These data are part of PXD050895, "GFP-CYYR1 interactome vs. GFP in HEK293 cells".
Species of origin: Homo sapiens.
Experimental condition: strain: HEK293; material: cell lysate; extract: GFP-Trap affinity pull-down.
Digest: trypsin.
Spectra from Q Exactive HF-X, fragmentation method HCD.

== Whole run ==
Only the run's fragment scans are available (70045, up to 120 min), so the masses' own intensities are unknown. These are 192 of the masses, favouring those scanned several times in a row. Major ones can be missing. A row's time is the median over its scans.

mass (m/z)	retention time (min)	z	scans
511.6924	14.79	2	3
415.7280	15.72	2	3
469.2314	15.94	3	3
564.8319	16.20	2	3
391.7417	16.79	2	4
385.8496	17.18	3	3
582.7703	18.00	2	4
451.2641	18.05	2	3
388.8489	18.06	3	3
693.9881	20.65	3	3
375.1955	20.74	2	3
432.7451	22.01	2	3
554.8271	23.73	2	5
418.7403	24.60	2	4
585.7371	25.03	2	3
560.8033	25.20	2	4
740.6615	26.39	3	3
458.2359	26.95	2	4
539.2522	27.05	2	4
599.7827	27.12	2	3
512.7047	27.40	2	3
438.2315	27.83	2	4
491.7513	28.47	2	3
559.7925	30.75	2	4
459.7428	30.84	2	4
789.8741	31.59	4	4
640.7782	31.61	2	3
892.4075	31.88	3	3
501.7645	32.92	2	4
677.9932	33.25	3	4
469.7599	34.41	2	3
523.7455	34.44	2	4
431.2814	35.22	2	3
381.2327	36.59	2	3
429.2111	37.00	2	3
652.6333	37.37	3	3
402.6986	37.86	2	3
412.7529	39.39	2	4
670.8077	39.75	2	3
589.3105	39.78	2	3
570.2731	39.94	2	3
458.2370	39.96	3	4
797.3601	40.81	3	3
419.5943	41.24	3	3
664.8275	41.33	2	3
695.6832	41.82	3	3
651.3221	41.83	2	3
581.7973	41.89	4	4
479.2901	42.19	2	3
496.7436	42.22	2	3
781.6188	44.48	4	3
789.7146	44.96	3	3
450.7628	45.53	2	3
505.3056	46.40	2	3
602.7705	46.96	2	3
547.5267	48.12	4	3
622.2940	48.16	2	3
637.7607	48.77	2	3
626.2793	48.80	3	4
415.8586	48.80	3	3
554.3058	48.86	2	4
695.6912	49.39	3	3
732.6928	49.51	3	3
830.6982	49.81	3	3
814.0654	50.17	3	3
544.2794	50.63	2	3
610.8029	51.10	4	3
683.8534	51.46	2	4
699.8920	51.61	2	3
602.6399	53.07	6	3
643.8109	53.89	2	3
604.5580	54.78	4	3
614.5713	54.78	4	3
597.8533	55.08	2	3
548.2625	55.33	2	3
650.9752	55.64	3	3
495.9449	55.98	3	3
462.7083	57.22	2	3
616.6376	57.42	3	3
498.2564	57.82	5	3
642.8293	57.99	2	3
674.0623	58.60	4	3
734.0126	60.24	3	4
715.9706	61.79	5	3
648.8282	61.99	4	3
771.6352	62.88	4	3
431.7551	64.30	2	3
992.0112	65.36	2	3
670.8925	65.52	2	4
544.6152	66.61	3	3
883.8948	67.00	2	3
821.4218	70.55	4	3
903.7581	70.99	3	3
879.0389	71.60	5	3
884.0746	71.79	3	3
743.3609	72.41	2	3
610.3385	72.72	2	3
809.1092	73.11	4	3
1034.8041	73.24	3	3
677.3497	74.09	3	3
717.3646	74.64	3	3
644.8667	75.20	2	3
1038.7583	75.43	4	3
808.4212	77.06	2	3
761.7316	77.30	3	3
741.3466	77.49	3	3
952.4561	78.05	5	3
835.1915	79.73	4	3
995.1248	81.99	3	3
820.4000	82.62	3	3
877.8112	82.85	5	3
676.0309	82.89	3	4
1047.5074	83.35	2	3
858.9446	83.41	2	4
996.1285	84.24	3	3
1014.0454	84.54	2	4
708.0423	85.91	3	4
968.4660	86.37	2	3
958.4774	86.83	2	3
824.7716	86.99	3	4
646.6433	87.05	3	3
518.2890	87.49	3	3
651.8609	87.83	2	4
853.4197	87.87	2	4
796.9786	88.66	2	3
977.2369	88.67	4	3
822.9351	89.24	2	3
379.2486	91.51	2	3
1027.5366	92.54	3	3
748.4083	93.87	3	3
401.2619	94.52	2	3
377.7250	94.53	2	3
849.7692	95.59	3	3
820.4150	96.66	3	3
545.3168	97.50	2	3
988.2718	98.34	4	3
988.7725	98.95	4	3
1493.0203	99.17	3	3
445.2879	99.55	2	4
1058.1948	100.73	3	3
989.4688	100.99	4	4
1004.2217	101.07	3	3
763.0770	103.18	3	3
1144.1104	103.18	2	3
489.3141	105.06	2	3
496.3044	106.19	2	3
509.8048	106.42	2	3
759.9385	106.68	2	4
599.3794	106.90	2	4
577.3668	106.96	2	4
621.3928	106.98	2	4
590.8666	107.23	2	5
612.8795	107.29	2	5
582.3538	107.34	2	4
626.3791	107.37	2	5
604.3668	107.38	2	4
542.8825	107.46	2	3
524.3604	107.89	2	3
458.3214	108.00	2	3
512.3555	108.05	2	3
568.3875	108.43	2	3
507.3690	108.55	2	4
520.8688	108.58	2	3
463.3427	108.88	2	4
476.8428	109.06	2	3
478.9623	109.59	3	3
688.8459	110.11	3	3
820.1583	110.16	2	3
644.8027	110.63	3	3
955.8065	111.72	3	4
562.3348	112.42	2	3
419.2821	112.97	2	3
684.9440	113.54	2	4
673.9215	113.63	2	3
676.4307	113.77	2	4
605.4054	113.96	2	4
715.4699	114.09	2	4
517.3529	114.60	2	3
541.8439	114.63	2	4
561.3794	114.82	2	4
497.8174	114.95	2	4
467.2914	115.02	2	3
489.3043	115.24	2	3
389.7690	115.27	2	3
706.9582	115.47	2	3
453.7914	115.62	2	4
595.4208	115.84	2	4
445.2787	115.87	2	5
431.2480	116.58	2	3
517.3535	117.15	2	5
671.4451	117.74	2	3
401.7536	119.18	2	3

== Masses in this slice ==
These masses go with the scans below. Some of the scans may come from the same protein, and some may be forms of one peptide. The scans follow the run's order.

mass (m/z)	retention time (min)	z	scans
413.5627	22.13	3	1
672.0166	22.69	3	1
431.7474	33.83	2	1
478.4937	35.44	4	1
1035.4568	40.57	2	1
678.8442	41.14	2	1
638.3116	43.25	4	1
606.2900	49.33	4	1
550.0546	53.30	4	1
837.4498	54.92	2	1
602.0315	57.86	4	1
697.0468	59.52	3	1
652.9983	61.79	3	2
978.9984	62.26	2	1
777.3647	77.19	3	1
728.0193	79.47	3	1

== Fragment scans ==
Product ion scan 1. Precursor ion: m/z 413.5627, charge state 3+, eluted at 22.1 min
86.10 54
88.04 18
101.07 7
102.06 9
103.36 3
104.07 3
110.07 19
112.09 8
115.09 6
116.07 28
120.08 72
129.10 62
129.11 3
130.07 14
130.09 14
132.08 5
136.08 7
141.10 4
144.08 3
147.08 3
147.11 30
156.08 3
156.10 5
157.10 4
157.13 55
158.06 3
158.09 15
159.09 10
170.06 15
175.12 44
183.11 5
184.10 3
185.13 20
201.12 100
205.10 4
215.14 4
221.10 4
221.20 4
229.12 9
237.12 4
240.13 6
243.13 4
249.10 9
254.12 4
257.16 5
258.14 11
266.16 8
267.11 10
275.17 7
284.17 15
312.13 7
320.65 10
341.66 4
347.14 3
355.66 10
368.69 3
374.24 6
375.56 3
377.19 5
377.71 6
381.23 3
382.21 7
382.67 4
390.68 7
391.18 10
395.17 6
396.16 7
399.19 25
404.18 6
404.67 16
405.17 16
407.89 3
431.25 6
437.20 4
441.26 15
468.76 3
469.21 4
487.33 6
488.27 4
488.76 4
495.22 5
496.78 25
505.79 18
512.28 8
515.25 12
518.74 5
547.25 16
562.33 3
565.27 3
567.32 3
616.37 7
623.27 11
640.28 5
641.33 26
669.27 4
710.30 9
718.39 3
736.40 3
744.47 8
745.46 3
Annotated peaks: 86.10 immonium L/I | 88.04 a1 | 101.07 immonium Q | 102.06 immonium E | 110.07 immonium H | 129.10 y1-H2O | 130.09 y1-NH3 | 147.11 y1 | 201.12 a2 | 229.12 b2 | 257.16 y2-H2O | 258.14 y2-NH3 | 275.17 y2 | 374.24 y3 | 407.89 prec-NH3³⁺ | 441.26 y7²⁺ | 487.33 y4 | 495.22 b4 | 496.78 y8-H2O²⁺ | 505.79 y8²⁺ | 562.33 y9²⁺ | 616.37 y5 | 744.47 y6
Candidate sequences:
- DIEHKELVQK, probability 99%
Source protein: Golgin subfamily A member 4 (GOLGA4, Q13439)

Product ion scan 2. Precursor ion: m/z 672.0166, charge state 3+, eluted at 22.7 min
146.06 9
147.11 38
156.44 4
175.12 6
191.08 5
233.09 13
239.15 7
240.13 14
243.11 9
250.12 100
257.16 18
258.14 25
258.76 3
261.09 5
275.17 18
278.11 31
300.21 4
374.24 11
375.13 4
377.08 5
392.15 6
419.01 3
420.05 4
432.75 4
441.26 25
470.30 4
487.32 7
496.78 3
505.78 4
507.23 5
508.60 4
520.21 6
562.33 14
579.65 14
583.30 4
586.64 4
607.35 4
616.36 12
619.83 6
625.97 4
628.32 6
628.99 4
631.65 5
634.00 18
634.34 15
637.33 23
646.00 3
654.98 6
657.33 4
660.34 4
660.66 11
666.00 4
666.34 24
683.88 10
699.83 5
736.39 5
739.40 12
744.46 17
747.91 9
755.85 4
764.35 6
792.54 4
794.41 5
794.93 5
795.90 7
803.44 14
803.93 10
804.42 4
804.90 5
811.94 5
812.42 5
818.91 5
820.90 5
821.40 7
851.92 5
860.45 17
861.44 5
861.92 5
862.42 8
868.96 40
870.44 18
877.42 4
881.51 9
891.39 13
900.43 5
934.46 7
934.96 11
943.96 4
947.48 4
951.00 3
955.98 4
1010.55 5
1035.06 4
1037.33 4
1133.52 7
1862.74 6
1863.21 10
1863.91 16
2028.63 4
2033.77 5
Compared with scan 1, this peptide measures about 775.36 Da heavier. Recurring here: that scan's y2, y3, y4, y5, y6, y7²⁺, y8²⁺ and y9²⁺.
Annotated peaks: 147.11 y1 | 243.11 NQ internal | 250.12 a2 | 257.16 y2-H2O | 258.14 y2-NH3 | 261.09 b2-NH3 | 275.17 y2 | 278.11 b2 | 374.24 y3 | 375.13 b3-NH3 | 392.15 b3 | 432.75 y7-NH3²⁺ | 441.26 y7²⁺ | 470.30 y4-NH3 | 487.32 y4 | 496.78 y8-H2O²⁺ | 505.78 y8²⁺ | 520.21 b4 | 562.33 y9²⁺ | 579.65 y14³⁺ | 616.36 y5 | 619.83 y10²⁺ | 634.00 y15³⁺ | 666.00 prec-H2O³⁺ | 666.34 prec-NH3³⁺ | 683.88 y11²⁺ | 699.83 b11²⁺ | 739.40 y12-NH3²⁺ | 744.46 y6 | 747.91 y12²⁺ | 755.85 b12-NH3²⁺ | 764.35 b12²⁺ | 803.44 y13-NH3²⁺ | 811.94 y13²⁺ | 820.90 b13²⁺ | 821.40 b13²⁺ M+1 | 860.45 y14-NH3²⁺ | 861.44 b14-H2O²⁺ | 861.92 b14-NH3²⁺ | 868.96 y14²⁺ | 870.44 b14²⁺ | 881.51 y7 | 891.39 b7 | 934.46 b15²⁺ | 934.96 b15²⁺ M+1 | 1010.55 y8 | 1133.52 b9
Candidate sequences:
- NYNQQKDIEHKELVQK, probability 99%
Source protein: Golgin subfamily A member 4 (GOLGA4, Q13439)

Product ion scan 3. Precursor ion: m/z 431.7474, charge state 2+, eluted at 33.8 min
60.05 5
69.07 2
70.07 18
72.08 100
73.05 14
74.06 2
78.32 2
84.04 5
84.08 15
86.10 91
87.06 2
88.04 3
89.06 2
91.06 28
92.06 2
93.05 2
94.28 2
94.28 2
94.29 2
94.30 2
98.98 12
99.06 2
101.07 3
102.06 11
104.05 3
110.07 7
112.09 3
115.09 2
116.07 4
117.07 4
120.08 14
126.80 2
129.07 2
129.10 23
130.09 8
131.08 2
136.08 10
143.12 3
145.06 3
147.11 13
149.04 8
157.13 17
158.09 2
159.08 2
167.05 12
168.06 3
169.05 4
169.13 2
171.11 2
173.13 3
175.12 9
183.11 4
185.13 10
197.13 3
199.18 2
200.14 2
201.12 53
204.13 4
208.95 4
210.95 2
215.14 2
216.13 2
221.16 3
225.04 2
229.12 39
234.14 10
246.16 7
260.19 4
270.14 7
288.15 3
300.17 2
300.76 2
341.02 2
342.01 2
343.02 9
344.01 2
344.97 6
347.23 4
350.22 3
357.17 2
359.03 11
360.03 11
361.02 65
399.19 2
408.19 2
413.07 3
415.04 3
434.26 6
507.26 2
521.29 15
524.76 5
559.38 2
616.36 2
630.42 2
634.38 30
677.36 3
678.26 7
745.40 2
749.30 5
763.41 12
Annotated peaks: 60.05 immonium S | 72.08 immonium V | 84.04 immonium E-H2O | 84.08 immonium K-NH3 | 86.10 immonium L/I | 102.06 immonium E | 129.10 y1-H2O | 130.09 y1-NH3 | 147.11 y1 | 201.12 a2 | 216.13 y2-H2O | 229.12 b2 | 234.14 y2 | 270.14 ISS-H2O internal | 288.15 ISS internal | 347.23 y3 | 434.26 y4 | 521.29 y5 | 616.36 y6-H2O | 634.38 y6 | 745.40 y7-H2O | 763.41 y7
Candidate sequences:
- VEISSLSK, probability 99%
Source protein: Golgin subfamily A member 4 (GOLGA4, Q13439)

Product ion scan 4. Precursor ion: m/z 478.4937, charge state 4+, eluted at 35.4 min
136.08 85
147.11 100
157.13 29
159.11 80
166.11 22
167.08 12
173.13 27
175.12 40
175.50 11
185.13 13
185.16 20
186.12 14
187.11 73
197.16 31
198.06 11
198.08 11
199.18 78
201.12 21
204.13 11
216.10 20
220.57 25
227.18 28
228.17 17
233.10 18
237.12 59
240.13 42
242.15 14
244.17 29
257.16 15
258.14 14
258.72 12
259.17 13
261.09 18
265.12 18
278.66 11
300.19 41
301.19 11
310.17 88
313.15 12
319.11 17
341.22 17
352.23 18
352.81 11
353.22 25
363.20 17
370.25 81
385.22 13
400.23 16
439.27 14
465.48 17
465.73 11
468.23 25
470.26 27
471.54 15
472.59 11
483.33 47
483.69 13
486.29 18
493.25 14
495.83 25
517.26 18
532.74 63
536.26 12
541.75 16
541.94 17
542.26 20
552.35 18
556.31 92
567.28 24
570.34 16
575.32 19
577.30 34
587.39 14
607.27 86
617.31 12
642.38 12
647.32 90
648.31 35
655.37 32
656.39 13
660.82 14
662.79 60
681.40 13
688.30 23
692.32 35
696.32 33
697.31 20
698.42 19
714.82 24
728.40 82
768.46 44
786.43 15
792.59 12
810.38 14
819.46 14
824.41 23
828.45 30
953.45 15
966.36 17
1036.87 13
Annotated peaks: 136.08 immonium Y | 147.11 y1 | 240.13 b2-NH3 | 257.16 b2 | 310.17 y2 | 352.23 b3-H2O | 353.22 b3-NH3 | 370.25 b3 | 468.23 y7-H2O²⁺ | 483.33 b4 | 532.74 y8-H2O²⁺ | 541.75 y8²⁺ | 552.35 b5-H2O | 567.28 y4 | 607.27 y9²⁺ | 662.79 y10-NH3²⁺ | 696.32 y5 | 698.42 b6 | 714.82 y11²⁺ | 824.41 y6 | 953.45 y7
Candidate sequences:
- KQLLSQMEEKEEQYK, probability 99%
Source protein: Golgin subfamily A member 4 (GOLGA4, Q13439)

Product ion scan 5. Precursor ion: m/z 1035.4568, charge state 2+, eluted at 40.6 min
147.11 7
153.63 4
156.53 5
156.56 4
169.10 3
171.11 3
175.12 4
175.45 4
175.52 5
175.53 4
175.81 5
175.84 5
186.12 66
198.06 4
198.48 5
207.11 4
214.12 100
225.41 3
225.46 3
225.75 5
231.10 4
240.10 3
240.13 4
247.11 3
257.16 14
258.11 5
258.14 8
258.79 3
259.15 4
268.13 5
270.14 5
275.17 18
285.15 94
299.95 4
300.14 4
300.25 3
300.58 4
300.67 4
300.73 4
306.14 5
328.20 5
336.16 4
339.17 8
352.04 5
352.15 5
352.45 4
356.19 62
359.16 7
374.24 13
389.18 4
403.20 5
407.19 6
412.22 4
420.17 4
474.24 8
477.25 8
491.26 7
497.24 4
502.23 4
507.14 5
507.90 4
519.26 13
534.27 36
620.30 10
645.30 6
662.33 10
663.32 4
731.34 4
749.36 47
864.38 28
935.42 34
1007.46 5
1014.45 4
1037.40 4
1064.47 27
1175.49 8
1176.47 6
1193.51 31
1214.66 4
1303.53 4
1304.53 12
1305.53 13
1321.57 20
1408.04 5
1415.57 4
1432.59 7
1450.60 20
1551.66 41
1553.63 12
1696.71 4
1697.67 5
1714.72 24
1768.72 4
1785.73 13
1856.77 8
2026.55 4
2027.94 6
Annotated peaks: 147.11 y1 | 171.11 VA internal | 186.12 a2 | 214.12 b2 | 231.10 TE internal | 257.16 a3 | 258.11 EQ internal | 258.14 y2-NH3 | 268.13 b3-NH3 | 275.17 y2 | 285.15 b3 | 306.14 AAY internal | 328.20 a4 | 336.16 AYT internal | 339.17 b4-NH3 | 356.19 b4 | 359.16 TEQ internal | 374.24 y3 | 407.19 AAYT internal | 477.25 y4 | 491.26 a5 | 502.23 b5-NH3 | 519.26 b5 | 534.27 y5 | 620.30 b6 | 645.30 y6-NH3 | 662.33 y6 | 731.34 b7-H2O | 749.36 b7 | 864.38 y8 | 935.42 y9 | 1064.47 y10 | 1175.49 y11-H2O | 1176.47 y11-NH3 | 1193.51 y11 | 1303.53 b12-H2O | 1304.53 b12-NH3 | 1305.53 b12-NH3 M+1 | 1321.57 b12 | 1432.59 y13-H2O | 1450.60 y13 | 1551.66 y14 | 1697.67 y15-NH3 | 1714.72 y15 | 1768.72 y16-NH3 | 1785.73 y16 | 1856.77 y17
Candidate sequences:
- NVAAYTEQEEADSQGCVQK, probability 99%
Source protein: Golgin subfamily A member 4 (GOLGA4, Q13439)

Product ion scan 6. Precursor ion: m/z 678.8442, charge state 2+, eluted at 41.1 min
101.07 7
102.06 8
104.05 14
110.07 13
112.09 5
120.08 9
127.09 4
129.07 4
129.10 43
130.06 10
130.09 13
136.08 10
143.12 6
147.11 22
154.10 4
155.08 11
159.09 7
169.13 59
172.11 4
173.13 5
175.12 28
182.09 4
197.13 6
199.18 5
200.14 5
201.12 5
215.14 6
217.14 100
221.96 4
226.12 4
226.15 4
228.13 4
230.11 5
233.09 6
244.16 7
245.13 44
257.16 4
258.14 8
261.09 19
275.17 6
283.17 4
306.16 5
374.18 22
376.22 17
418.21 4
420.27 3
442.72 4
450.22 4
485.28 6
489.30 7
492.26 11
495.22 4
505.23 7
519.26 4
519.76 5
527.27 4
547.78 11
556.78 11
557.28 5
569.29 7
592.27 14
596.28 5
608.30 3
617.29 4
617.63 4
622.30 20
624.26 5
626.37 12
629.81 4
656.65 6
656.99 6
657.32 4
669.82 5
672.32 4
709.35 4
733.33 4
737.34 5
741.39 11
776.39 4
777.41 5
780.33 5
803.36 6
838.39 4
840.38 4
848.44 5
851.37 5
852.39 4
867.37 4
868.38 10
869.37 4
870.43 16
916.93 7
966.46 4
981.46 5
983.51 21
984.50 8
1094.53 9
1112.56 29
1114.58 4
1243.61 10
Annotated peaks: 101.07 immonium Q | 102.06 immonium E | 104.05 immonium M | 110.07 immonium H | 129.10 y1-H2O | 130.09 y1-NH3 | 147.11 y1 | 197.13 IT-H2O internal | 215.14 IT internal | 217.14 a2 | 230.11 TQ internal | 233.09 ME-CO internal | 245.13 b2 | 257.16 y2-H2O | 258.14 y2-NH3 | 261.09 ME internal | 275.17 y2 | 374.18 b3 | 376.22 y3 | 489.30 y4 | 492.26 y8²⁺ | 495.22 LEDH internal | 547.78 y9-H2O²⁺ | 556.78 y9²⁺ | 622.30 y10²⁺ | 626.37 y5 | 741.39 y6 | 868.38 b7 | 870.43 y7 | 981.46 b8 | 983.51 y8 | 1094.53 y9-H2O | 1112.56 y9 | 1243.61 y10
Candidate sequences:
- IMELEDHITQK, probability 99%
Source protein: Golgin subfamily A member 4 (GOLGA4, Q13439)

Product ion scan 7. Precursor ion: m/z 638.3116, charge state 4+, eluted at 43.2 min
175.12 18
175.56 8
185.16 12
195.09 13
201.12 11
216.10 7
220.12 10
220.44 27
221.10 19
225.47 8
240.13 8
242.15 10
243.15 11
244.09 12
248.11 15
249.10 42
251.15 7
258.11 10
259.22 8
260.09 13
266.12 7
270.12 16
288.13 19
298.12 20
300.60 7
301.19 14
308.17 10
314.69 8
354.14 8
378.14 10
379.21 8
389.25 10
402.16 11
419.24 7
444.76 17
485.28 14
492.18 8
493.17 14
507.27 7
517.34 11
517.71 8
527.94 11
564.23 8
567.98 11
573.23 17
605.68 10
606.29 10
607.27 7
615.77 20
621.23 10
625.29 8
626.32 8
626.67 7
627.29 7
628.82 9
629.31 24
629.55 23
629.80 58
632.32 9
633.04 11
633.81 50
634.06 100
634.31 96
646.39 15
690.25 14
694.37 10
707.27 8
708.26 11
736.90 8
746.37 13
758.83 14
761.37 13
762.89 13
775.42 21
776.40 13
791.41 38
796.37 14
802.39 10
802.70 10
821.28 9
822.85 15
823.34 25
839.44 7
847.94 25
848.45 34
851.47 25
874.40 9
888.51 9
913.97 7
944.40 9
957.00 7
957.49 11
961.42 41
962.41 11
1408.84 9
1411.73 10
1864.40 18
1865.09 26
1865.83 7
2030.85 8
Annotated peaks: 248.11 b2-H2O | 249.10 b2-NH3 | 266.12 b2 | 308.17 IGH internal | 314.69 y5-H2O²⁺ | 354.14 b6-H2O²⁺ | 378.14 b3-NH3 | 379.21 y6-H2O²⁺ | 389.25 y3 | 444.76 y7²⁺ | 492.18 b4-H2O | 493.17 b4-NH3 | 517.34 y4 | 527.94 y13³⁺ | 573.23 b10-H2O²⁺ | 606.29 y20⁴⁺ | 621.23 b5-NH3 | 628.82 y10-H2O²⁺ | 629.31 y10-NH3²⁺ | 633.81 prec-H2O⁴⁺ | 634.06 prec-NH3⁴⁺ | 634.31 prec-NH3⁴⁺ M+1 | 646.39 y5 | 694.37 y11²⁺ | 707.27 b6-H2O | 708.26 b6-NH3 | 758.83 b13-NH3²⁺ | 762.89 y12²⁺ | 775.42 y6 | 791.41 y13²⁺ | 822.85 b14-H2O²⁺ | 823.34 b14-NH3²⁺ | 839.44 y14-NH3²⁺ | 847.94 y14²⁺ | 848.45 y14²⁺ M+1 | 888.51 y7 | 944.40 b16-NH3²⁺ | 957.00 y16²⁺
Candidate sequences:
- QHEDQSMIGHLQEELEEKNKK, probability 99%
Source protein: Golgin subfamily A member 4 (GOLGA4, Q13439)

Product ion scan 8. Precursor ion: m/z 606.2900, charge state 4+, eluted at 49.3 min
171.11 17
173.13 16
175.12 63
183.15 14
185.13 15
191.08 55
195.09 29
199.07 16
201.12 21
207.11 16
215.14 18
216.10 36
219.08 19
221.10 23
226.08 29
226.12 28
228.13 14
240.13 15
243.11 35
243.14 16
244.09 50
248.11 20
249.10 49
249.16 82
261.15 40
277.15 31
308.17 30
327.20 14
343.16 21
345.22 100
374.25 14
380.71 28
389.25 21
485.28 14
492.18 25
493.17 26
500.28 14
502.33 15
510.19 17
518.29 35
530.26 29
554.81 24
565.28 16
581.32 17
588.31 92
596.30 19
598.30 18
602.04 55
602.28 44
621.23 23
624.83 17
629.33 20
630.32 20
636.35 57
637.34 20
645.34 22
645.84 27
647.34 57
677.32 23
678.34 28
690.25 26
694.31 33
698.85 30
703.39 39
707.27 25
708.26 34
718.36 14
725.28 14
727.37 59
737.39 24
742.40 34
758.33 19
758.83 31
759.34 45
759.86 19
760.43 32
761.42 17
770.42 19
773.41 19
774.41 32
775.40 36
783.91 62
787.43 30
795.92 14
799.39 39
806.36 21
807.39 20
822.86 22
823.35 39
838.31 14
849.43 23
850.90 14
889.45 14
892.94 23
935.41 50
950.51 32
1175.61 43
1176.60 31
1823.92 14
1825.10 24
Compared with scan 7, this peptide measures about 128.09 Da lighter. Shifted by that mass, divided by the ion's charge: that scan's y4 to 389.25 (y3 here), y5 to 518.29 (y4 here), y6 to 647.34 (y5 here), y7 to 760.43 (y6 here), y7²⁺ to 380.71 (y6²⁺ here).
Annotated peaks: 248.11 b2-H2O | 249.10 b2-NH3 | 261.15 y2 | 308.17 IGH internal | 380.71 y6²⁺ | 389.25 y3 | 492.18 b4-H2O | 493.17 b4-NH3 | 500.28 y4-H2O | 510.19 b4 | 518.29 y4 | 565.28 y9-NH3²⁺ | 602.04 prec-NH3⁴⁺ | 602.28 prec-NH3⁴⁺ M+1 | 621.23 b5-NH3 | 629.33 y5-H2O | 630.32 y10²⁺ | 647.34 y5 | 694.31 b12-NH3²⁺ | 698.85 y11²⁺ | 707.27 b6-H2O | 708.26 b6-NH3 | 718.36 y12-H2O²⁺ | 725.28 b6 | 727.37 y12²⁺ | 742.40 y6-H2O | 758.33 b13-H2O²⁺ | 758.83 b13-NH3²⁺ | 759.34 b19³⁺ | 760.43 y6 | 775.40 y13-NH3²⁺ | 783.91 y13²⁺ | 822.86 b14-H2O²⁺ | 823.35 b14-NH3²⁺ | 838.31 b7-H2O | 849.43 y14²⁺ | 889.45 y7 | 892.94 y15²⁺
Candidate sequences:
- QHEDQSMIGHLQEELEEKNK, probability 99%
Source protein: Golgin subfamily A member 4 (GOLGA4, Q13439)

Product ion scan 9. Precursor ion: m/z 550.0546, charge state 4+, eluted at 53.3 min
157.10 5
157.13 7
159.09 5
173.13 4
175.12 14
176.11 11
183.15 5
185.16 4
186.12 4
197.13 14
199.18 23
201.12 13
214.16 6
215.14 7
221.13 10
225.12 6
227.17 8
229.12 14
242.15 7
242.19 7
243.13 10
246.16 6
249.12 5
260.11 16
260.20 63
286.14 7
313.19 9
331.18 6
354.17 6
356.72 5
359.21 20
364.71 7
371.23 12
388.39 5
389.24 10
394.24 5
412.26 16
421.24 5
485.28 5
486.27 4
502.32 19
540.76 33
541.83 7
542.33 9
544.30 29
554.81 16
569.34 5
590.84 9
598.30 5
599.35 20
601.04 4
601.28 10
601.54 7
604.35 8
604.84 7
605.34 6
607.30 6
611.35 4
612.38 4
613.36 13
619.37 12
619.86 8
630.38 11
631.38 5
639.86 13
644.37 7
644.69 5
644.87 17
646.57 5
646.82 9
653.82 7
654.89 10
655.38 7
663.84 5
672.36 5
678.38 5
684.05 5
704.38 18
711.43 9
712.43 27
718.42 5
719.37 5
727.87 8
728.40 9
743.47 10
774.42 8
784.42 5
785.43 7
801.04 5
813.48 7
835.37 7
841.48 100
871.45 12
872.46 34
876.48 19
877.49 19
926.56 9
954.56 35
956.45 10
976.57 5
Annotated peaks: 221.13 a2 | 242.19 y2-H2O | 249.12 b2 | 260.20 y2 | 371.23 y3-H2O | 389.24 y3 | 502.32 y4 | 598.30 b10-H2O²⁺ | 607.30 b10²⁺ | 612.38 y5-H2O | 613.36 y5-NH3 | 630.38 y5 | 663.84 b11²⁺ | 684.05 y17³⁺ | 712.43 y12-H2O²⁺ | 727.87 b12²⁺ | 743.47 y6 | 784.42 b13²⁺ | 956.45 b8
Candidate sequences:
- FTQHQNTVKELQIQLELK, probability 99%
Source protein: Golgin subfamily A member 4 (GOLGA4, Q13439)

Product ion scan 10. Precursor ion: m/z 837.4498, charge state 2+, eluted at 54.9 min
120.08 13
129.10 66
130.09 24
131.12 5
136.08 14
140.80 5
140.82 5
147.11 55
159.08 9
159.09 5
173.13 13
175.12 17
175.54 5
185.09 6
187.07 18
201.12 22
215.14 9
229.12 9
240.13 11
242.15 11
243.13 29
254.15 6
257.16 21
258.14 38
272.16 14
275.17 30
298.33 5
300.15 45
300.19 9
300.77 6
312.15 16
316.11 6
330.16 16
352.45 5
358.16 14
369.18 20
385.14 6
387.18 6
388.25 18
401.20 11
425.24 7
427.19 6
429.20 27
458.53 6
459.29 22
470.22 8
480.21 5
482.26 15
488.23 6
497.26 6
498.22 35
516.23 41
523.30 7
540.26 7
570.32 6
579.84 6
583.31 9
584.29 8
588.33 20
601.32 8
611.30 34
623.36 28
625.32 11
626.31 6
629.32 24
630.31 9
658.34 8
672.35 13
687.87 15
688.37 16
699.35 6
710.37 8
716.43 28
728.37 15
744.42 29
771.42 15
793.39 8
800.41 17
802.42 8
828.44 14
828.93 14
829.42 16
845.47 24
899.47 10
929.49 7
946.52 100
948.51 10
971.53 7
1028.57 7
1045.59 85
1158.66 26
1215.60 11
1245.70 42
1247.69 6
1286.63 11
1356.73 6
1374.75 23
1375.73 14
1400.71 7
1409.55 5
Annotated peaks: 129.10 y1-H2O | 130.09 y1-NH3 | 147.11 y1 | 159.08 a2 | 173.13 SL-CO internal | 187.07 b2 | 201.12 SL internal | 215.14 IE-CO internal | 229.12 DI internal | 242.15 LQ internal | 243.13 IE internal | 257.16 y2-H2O | 258.14 y2-NH3 | 272.16 a3 | 275.17 y2 | 300.15 b3 | 300.19 SLV internal | 312.15 IES-H2O internal | 330.16 IES internal | 358.16 DIE internal | 369.18 EKE-H2O internal | 387.18 EKE internal | 388.25 y3 | 401.20 a4 | 429.20 b4 | 459.29 y4 | 488.23 a5 | 498.22 b5-H2O | 516.23 b5 | 523.30 y9²⁺ | 570.32 y5-H2O | 579.84 y10²⁺ | 588.33 y5 | 601.32 a6 | 611.30 b6-H2O | 623.36 y11²⁺ | 629.32 b6 | 687.87 y12²⁺ | 688.37 y12²⁺ M+1 | 710.37 b7-H2O | 716.43 y6 | 728.37 b7 | 744.42 y13²⁺ | 828.44 prec-H2O²⁺ | 828.93 prec-NH3²⁺ | 829.42 b8 | 845.47 y7 | 929.49 y8-NH3 | 946.52 y8 | 1028.57 y9-NH3 | 1045.59 y9 | 1158.66 y10 | 1215.60 b11 | 1245.70 y11 | 1286.63 b12 | 1356.73 y12-H2O | 1374.75 y12
Candidate sequences:
- ADIESLVTEKEALQK, probability 99%
Source protein: Golgin subfamily A member 4 (GOLGA4, Q13439)

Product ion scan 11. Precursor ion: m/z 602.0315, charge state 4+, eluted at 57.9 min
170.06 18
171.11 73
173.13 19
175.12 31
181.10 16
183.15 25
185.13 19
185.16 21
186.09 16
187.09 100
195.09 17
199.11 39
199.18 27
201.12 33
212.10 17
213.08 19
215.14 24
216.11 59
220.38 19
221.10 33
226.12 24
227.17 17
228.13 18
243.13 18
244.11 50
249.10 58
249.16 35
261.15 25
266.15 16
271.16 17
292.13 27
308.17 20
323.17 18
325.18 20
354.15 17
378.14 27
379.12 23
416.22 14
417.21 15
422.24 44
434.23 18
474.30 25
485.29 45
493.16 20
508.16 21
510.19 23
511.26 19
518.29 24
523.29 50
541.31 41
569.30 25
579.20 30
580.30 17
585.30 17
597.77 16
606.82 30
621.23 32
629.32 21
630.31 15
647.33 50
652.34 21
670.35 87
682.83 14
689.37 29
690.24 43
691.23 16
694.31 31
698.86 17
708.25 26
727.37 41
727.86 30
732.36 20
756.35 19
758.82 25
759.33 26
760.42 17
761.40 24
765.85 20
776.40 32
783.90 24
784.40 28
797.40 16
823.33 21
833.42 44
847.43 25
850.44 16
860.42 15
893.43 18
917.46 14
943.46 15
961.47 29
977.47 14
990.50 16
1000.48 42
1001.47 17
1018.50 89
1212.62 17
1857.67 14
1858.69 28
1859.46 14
Relative to scan 8, the neutral mass is about 17.03 Da lighter. Shared peaks include that scan's y2, y4, y5, y6, y11²⁺, y12²⁺ and y13²⁺. Shifted by that mass: that scan's b4 to 493.16, b6 to 708.25.
Annotated peaks: 221.10 a2 | 249.10 b2 | 261.15 y2 | 308.17 IGH internal | 378.14 b3 | 493.16 b4 | 510.19 HEDQ internal | 518.29 y4 | 597.77 prec-NH3⁴⁺ | 621.23 b5 | 629.32 y5-H2O | 630.31 y5-NH3 | 647.33 y5 | 690.24 b6-H2O | 691.23 b6-NH3 | 694.31 b12²⁺ | 698.86 y11²⁺ | 708.25 b6 | 727.37 y12²⁺ | 758.82 b13²⁺ | 759.33 b13²⁺ M+1 | 760.42 y6 | 783.90 y13²⁺ | 784.40 y13²⁺ M+1 | 823.33 b14²⁺ | 1000.48 y8-H2O | 1001.47 y8-NH3 | 1018.50 y8
Candidate sequences:
- (pyro)-QHEDQSMIGHLQEELEEKNK, probability 99%
Source protein: Golgin subfamily A member 4 (GOLGA4, Q13439)

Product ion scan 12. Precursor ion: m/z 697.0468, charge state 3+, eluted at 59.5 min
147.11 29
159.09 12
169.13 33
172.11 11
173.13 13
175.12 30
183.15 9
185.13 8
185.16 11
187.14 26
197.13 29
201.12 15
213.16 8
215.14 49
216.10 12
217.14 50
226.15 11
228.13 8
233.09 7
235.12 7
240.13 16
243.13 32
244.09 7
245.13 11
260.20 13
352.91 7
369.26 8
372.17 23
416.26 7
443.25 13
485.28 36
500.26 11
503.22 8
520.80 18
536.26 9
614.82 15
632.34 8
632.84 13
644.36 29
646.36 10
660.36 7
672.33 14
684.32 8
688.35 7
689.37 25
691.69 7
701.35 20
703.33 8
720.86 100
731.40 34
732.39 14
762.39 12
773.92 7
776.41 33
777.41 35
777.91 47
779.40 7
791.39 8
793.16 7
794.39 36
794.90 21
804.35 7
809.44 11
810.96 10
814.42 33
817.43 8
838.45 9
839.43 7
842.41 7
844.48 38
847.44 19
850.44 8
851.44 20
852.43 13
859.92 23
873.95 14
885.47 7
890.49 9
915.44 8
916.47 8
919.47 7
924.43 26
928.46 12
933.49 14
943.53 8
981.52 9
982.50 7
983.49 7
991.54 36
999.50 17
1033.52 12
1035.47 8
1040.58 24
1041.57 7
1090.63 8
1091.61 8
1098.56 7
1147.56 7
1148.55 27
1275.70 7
Annotated peaks: 147.11 y1 | 240.13 b2-H2O | 260.20 y2 | 372.17 EEL internal | 500.26 b9²⁺ | 646.36 y5 | 684.32 b6-NH3 | 701.35 b6 | 777.41 y6 | 777.91 b14-NH3²⁺ | 814.42 b7 | 842.41 b15-NH3²⁺ | 851.44 y15-NH3²⁺ | 890.49 y7 | 928.46 b8 | 981.52 b9-H2O | 982.50 b9-NH3 | 991.54 y8 | 999.50 b9 | 1090.63 y9 | 1098.56 b10 | 1275.70 y11
Candidate sequences:
- KELSENINAVTLMKEELK, probability 99%
Source protein: Golgin subfamily A member 4 (GOLGA4, Q13439)

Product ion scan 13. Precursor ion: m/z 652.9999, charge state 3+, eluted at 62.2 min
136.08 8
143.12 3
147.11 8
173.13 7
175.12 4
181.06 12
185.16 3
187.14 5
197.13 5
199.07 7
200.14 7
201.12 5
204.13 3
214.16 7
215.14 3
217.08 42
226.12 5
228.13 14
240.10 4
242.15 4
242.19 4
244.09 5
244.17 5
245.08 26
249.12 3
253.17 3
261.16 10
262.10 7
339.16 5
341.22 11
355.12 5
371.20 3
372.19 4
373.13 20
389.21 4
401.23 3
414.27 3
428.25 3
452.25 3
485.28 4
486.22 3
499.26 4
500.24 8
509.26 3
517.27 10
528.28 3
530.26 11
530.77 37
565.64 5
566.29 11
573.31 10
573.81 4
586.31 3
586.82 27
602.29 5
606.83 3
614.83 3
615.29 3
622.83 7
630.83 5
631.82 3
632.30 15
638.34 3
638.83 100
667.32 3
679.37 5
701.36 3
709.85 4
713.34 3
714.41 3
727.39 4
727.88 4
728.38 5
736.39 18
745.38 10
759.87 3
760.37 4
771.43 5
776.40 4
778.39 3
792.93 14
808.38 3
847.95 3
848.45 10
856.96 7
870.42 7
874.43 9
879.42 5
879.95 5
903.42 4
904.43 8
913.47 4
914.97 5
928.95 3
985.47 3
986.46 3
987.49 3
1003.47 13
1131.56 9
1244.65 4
Annotated peaks: 147.11 y1 | 217.08 a2 | 245.08 b2 | 261.16 y2 | 341.22 INL internal | 355.12 b3-H2O | 371.20 y3-H2O | 372.19 y3-NH3 | 373.13 b3 | 389.21 y3 | 486.22 b4 | 499.26 y4-H2O | 500.24 y4-NH3 | 517.27 y4 | 566.29 y9²⁺ | 622.83 y10²⁺ | 632.30 y5 | 679.37 y11²⁺ | 713.34 b6 | 727.88 y12-NH3²⁺ | 728.38 y12-NH3²⁺ M+1 | 736.39 y12²⁺ | 745.38 y6 | 792.93 y13²⁺ | 847.95 y14-H2O²⁺ | 848.45 y14-NH3²⁺ | 856.96 y14²⁺ | 874.43 y7 | 1003.47 y8 | 1131.56 y9 | 1244.65 y10
Candidate sequences:
- DEQINLLKEELDQQNK, probability 99%
Source protein: Golgin subfamily A member 4 (GOLGA4, Q13439)

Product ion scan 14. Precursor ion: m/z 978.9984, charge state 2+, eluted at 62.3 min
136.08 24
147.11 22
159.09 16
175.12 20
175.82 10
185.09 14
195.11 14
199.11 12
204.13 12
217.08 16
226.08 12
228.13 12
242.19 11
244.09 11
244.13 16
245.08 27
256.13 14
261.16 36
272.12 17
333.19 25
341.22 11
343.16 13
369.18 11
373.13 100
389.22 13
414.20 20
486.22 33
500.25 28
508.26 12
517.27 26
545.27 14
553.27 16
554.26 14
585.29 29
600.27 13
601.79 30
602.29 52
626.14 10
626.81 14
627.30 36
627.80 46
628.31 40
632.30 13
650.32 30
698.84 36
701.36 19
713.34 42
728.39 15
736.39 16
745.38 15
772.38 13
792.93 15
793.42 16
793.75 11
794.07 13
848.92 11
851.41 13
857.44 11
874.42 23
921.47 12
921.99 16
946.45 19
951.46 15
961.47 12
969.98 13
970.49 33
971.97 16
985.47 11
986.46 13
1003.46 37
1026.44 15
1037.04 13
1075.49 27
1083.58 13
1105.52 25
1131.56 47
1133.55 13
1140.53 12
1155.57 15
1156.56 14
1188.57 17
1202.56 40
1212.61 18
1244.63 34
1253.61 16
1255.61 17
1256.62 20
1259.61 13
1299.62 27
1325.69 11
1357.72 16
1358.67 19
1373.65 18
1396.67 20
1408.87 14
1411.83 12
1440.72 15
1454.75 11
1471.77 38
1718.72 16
The same neutral mass as scan 13, at another charge and at about the same time. Shared peaks include scan 13's y5, y6, y7, y8, y9, y10, y12²⁺ and y13²⁺.
Annotated peaks: 147.11 y1 | 217.08 a2 | 244.13 y2-NH3 | 245.08 b2 | 261.16 y2 | 341.22 INL internal | 373.13 b3 | 389.22 y3 | 486.22 b4 | 500.25 y4-NH3 | 517.27 y4 | 600.27 b5 | 632.30 y5 | 713.34 b6 | 736.39 y12²⁺ | 745.38 y6 | 792.93 y13²⁺ | 848.92 b14²⁺ | 874.42 y7 | 921.47 y15²⁺ | 969.98 prec-H2O²⁺ | 970.49 prec-NH3²⁺ | 1003.46 y8 | 1131.56 y9 | 1212.61 b10 | 1244.63 y10 | 1325.69 b11 | 1357.72 y11 | 1440.72 b12 | 1454.75 y12-NH3 | 1471.77 y12
Candidate sequences:
- DEQINLLKEELDQQNK, probability 99%
Source protein: Golgin subfamily A member 4 (GOLGA4, Q13439)

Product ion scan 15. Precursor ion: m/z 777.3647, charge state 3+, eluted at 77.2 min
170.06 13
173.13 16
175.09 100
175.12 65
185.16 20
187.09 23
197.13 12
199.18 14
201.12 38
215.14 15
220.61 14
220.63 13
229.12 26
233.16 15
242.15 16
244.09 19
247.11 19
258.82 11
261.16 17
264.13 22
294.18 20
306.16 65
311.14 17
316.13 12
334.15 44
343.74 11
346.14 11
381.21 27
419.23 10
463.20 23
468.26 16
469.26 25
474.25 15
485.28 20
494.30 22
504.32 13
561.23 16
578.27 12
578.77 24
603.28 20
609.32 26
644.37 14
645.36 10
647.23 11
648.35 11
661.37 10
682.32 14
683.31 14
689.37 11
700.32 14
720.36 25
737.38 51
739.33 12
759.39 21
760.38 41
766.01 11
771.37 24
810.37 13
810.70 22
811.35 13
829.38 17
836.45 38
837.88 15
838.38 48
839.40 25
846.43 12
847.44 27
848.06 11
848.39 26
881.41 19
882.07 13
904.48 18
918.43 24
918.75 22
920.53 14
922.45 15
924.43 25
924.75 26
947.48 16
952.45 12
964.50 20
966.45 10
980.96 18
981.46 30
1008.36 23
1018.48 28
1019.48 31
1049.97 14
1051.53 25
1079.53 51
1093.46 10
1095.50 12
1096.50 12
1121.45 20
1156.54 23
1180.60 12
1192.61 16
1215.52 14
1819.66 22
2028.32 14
Annotated peaks: 264.13 a2 | 294.18 y2 | 346.14 CEL internal | 381.21 y3 | 474.25 y8-NH3²⁺ | 494.30 y4 | 561.23 b9-NH3²⁺ | 609.32 y5 | 647.23 b5-H2O | 720.36 y6-NH3 | 737.38 y6 | 760.38 y13-H2O²⁺ | 771.37 prec-H2O³⁺ | 836.45 y7 | 947.48 y8-NH3 | 964.50 y8 | 1008.36 b8-NH3 | 1079.53 y9 | 1121.45 b9-NH3 | 1192.61 y10
Candidate sequences:
- QYDEEKCELLDQVQDLSFK, probability 99%
Source protein: Golgin subfamily A member 4 (GOLGA4, Q13439)
Further peaks fit a co-eluting peptide: FWEVISDEHGIDPTGTYHGDSDLQLDR, 4+, precursor 776.36. Ions: 175.12 y1 | 334.15 b2 | 463.20 b3 | 644.37 y5 | 759.39 y6 | 846.43 y7 | 1018.48 y9

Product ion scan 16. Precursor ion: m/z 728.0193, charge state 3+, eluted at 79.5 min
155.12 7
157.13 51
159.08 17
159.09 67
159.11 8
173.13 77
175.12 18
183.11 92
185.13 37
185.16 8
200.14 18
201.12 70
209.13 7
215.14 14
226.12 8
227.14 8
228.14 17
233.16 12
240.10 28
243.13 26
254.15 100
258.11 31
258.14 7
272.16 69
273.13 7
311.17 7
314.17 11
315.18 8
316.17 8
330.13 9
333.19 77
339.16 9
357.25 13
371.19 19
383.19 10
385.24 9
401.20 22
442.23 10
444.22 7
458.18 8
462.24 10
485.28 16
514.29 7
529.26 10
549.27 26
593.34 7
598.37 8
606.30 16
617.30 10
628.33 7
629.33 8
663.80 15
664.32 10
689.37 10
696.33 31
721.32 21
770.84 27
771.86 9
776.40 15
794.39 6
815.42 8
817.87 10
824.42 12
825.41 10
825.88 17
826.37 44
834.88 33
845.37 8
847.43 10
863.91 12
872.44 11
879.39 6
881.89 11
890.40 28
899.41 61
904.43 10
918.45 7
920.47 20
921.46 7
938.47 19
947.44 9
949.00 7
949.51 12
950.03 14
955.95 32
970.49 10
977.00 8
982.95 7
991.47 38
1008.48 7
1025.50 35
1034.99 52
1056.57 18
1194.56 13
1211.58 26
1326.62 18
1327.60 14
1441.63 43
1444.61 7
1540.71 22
Annotated peaks: 157.13 AL-CO internal | 159.08 SA internal | 159.09 immonium W | 173.13 a2 | 183.11 b2-H2O | 185.13 AL internal | 200.14 QV-CO internal | 201.12 b2 | 215.14 LE-CO internal | 228.14 QV internal | 240.10 EQ-H2O internal | 243.13 LE internal | 254.15 b3-H2O | 258.11 EQ internal | 272.16 b3 | 314.17 ALE internal | 315.18 y2-H2O | 316.17 y2-NH3 | 330.13 VDD internal | 333.19 y2 | 357.25 a4 | 371.19 LEQ internal | 385.24 b4 | 401.20 SALE internal | 442.23 ALEQ internal | 444.22 y3-H2O | 462.24 y3 | 514.29 b5 | 549.27 y4 | 606.30 y9²⁺ | 663.80 y10²⁺ | 696.33 y5 | 721.32 y11²⁺ | 824.42 y6 | 825.88 y13-H2O²⁺ | 826.37 y13-NH3²⁺ | 834.88 y13²⁺ | 890.40 y14-H2O²⁺ | 899.41 y14²⁺ | 920.47 y7-H2O | 921.46 y7-NH3 | 938.47 y7 | 947.44 y15-NH3²⁺ | 955.95 y15²⁺ | 982.95 y16-NH3²⁺ | 991.47 y16²⁺ | 1008.48 y8-NH3 | 1025.50 y8 | 1034.99 y17²⁺ | 1194.56 y9-NH3 | 1211.58 y9 | 1326.62 y10 | 1441.63 y11 | 1540.71 y12
Candidate sequences:
- ISALEQVDDWSNKFSEWK, probability 99%
Source protein: Golgin subfamily A member 4 (GOLGA4, Q13439)

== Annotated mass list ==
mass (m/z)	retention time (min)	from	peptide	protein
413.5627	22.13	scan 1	DIEHKELVQK	GOLGA4
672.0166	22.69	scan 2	NYNQQKDIEHKELVQK	GOLGA4
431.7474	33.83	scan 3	VEISSLSK	GOLGA4
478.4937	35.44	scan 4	KQLLSQMEEKEEQYK	GOLGA4
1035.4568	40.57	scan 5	NVAAYTEQEEADSQGCVQK	GOLGA4
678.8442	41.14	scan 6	IMELEDHITQK	GOLGA4
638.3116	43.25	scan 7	QHEDQSMIGHLQEELEEKNKK	GOLGA4
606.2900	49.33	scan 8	QHEDQSMIGHLQEELEEKNK	GOLGA4
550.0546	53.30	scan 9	FTQHQNTVKELQIQLELK	GOLGA4
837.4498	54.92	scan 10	ADIESLVTEKEALQK	GOLGA4
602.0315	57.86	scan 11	(pyro)-QHEDQSMIGHLQEELEEKNK	GOLGA4
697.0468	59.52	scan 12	KELSENINAVTLMKEELK	GOLGA4
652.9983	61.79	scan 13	DEQINLLKEELDQQNK	GOLGA4
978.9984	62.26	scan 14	DEQINLLKEELDQQNK	GOLGA4
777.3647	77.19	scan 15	QYDEEKCELLDQVQDLSFK	GOLGA4
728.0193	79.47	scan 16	ISALEQVDDWSNKFSEWK	GOLGA4

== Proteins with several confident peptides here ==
- Scans 1, 2, 3, 4, 5, 6, 7, 8, 9, 10, 11, 12, 13, 14, 15 and 16: 14 peptides of Golgin subfamily A member 4 (GOLGA4, Q13439). These scans cover residues 1311-1325, 1346-1363, 1367-1374, 1402-1420, 1429-1446, 1453-1470, 1478-1493, 1527-1537, 1550-1565, 1653-1667, 1714-1732 and 1787-1807 of its 2230 residues.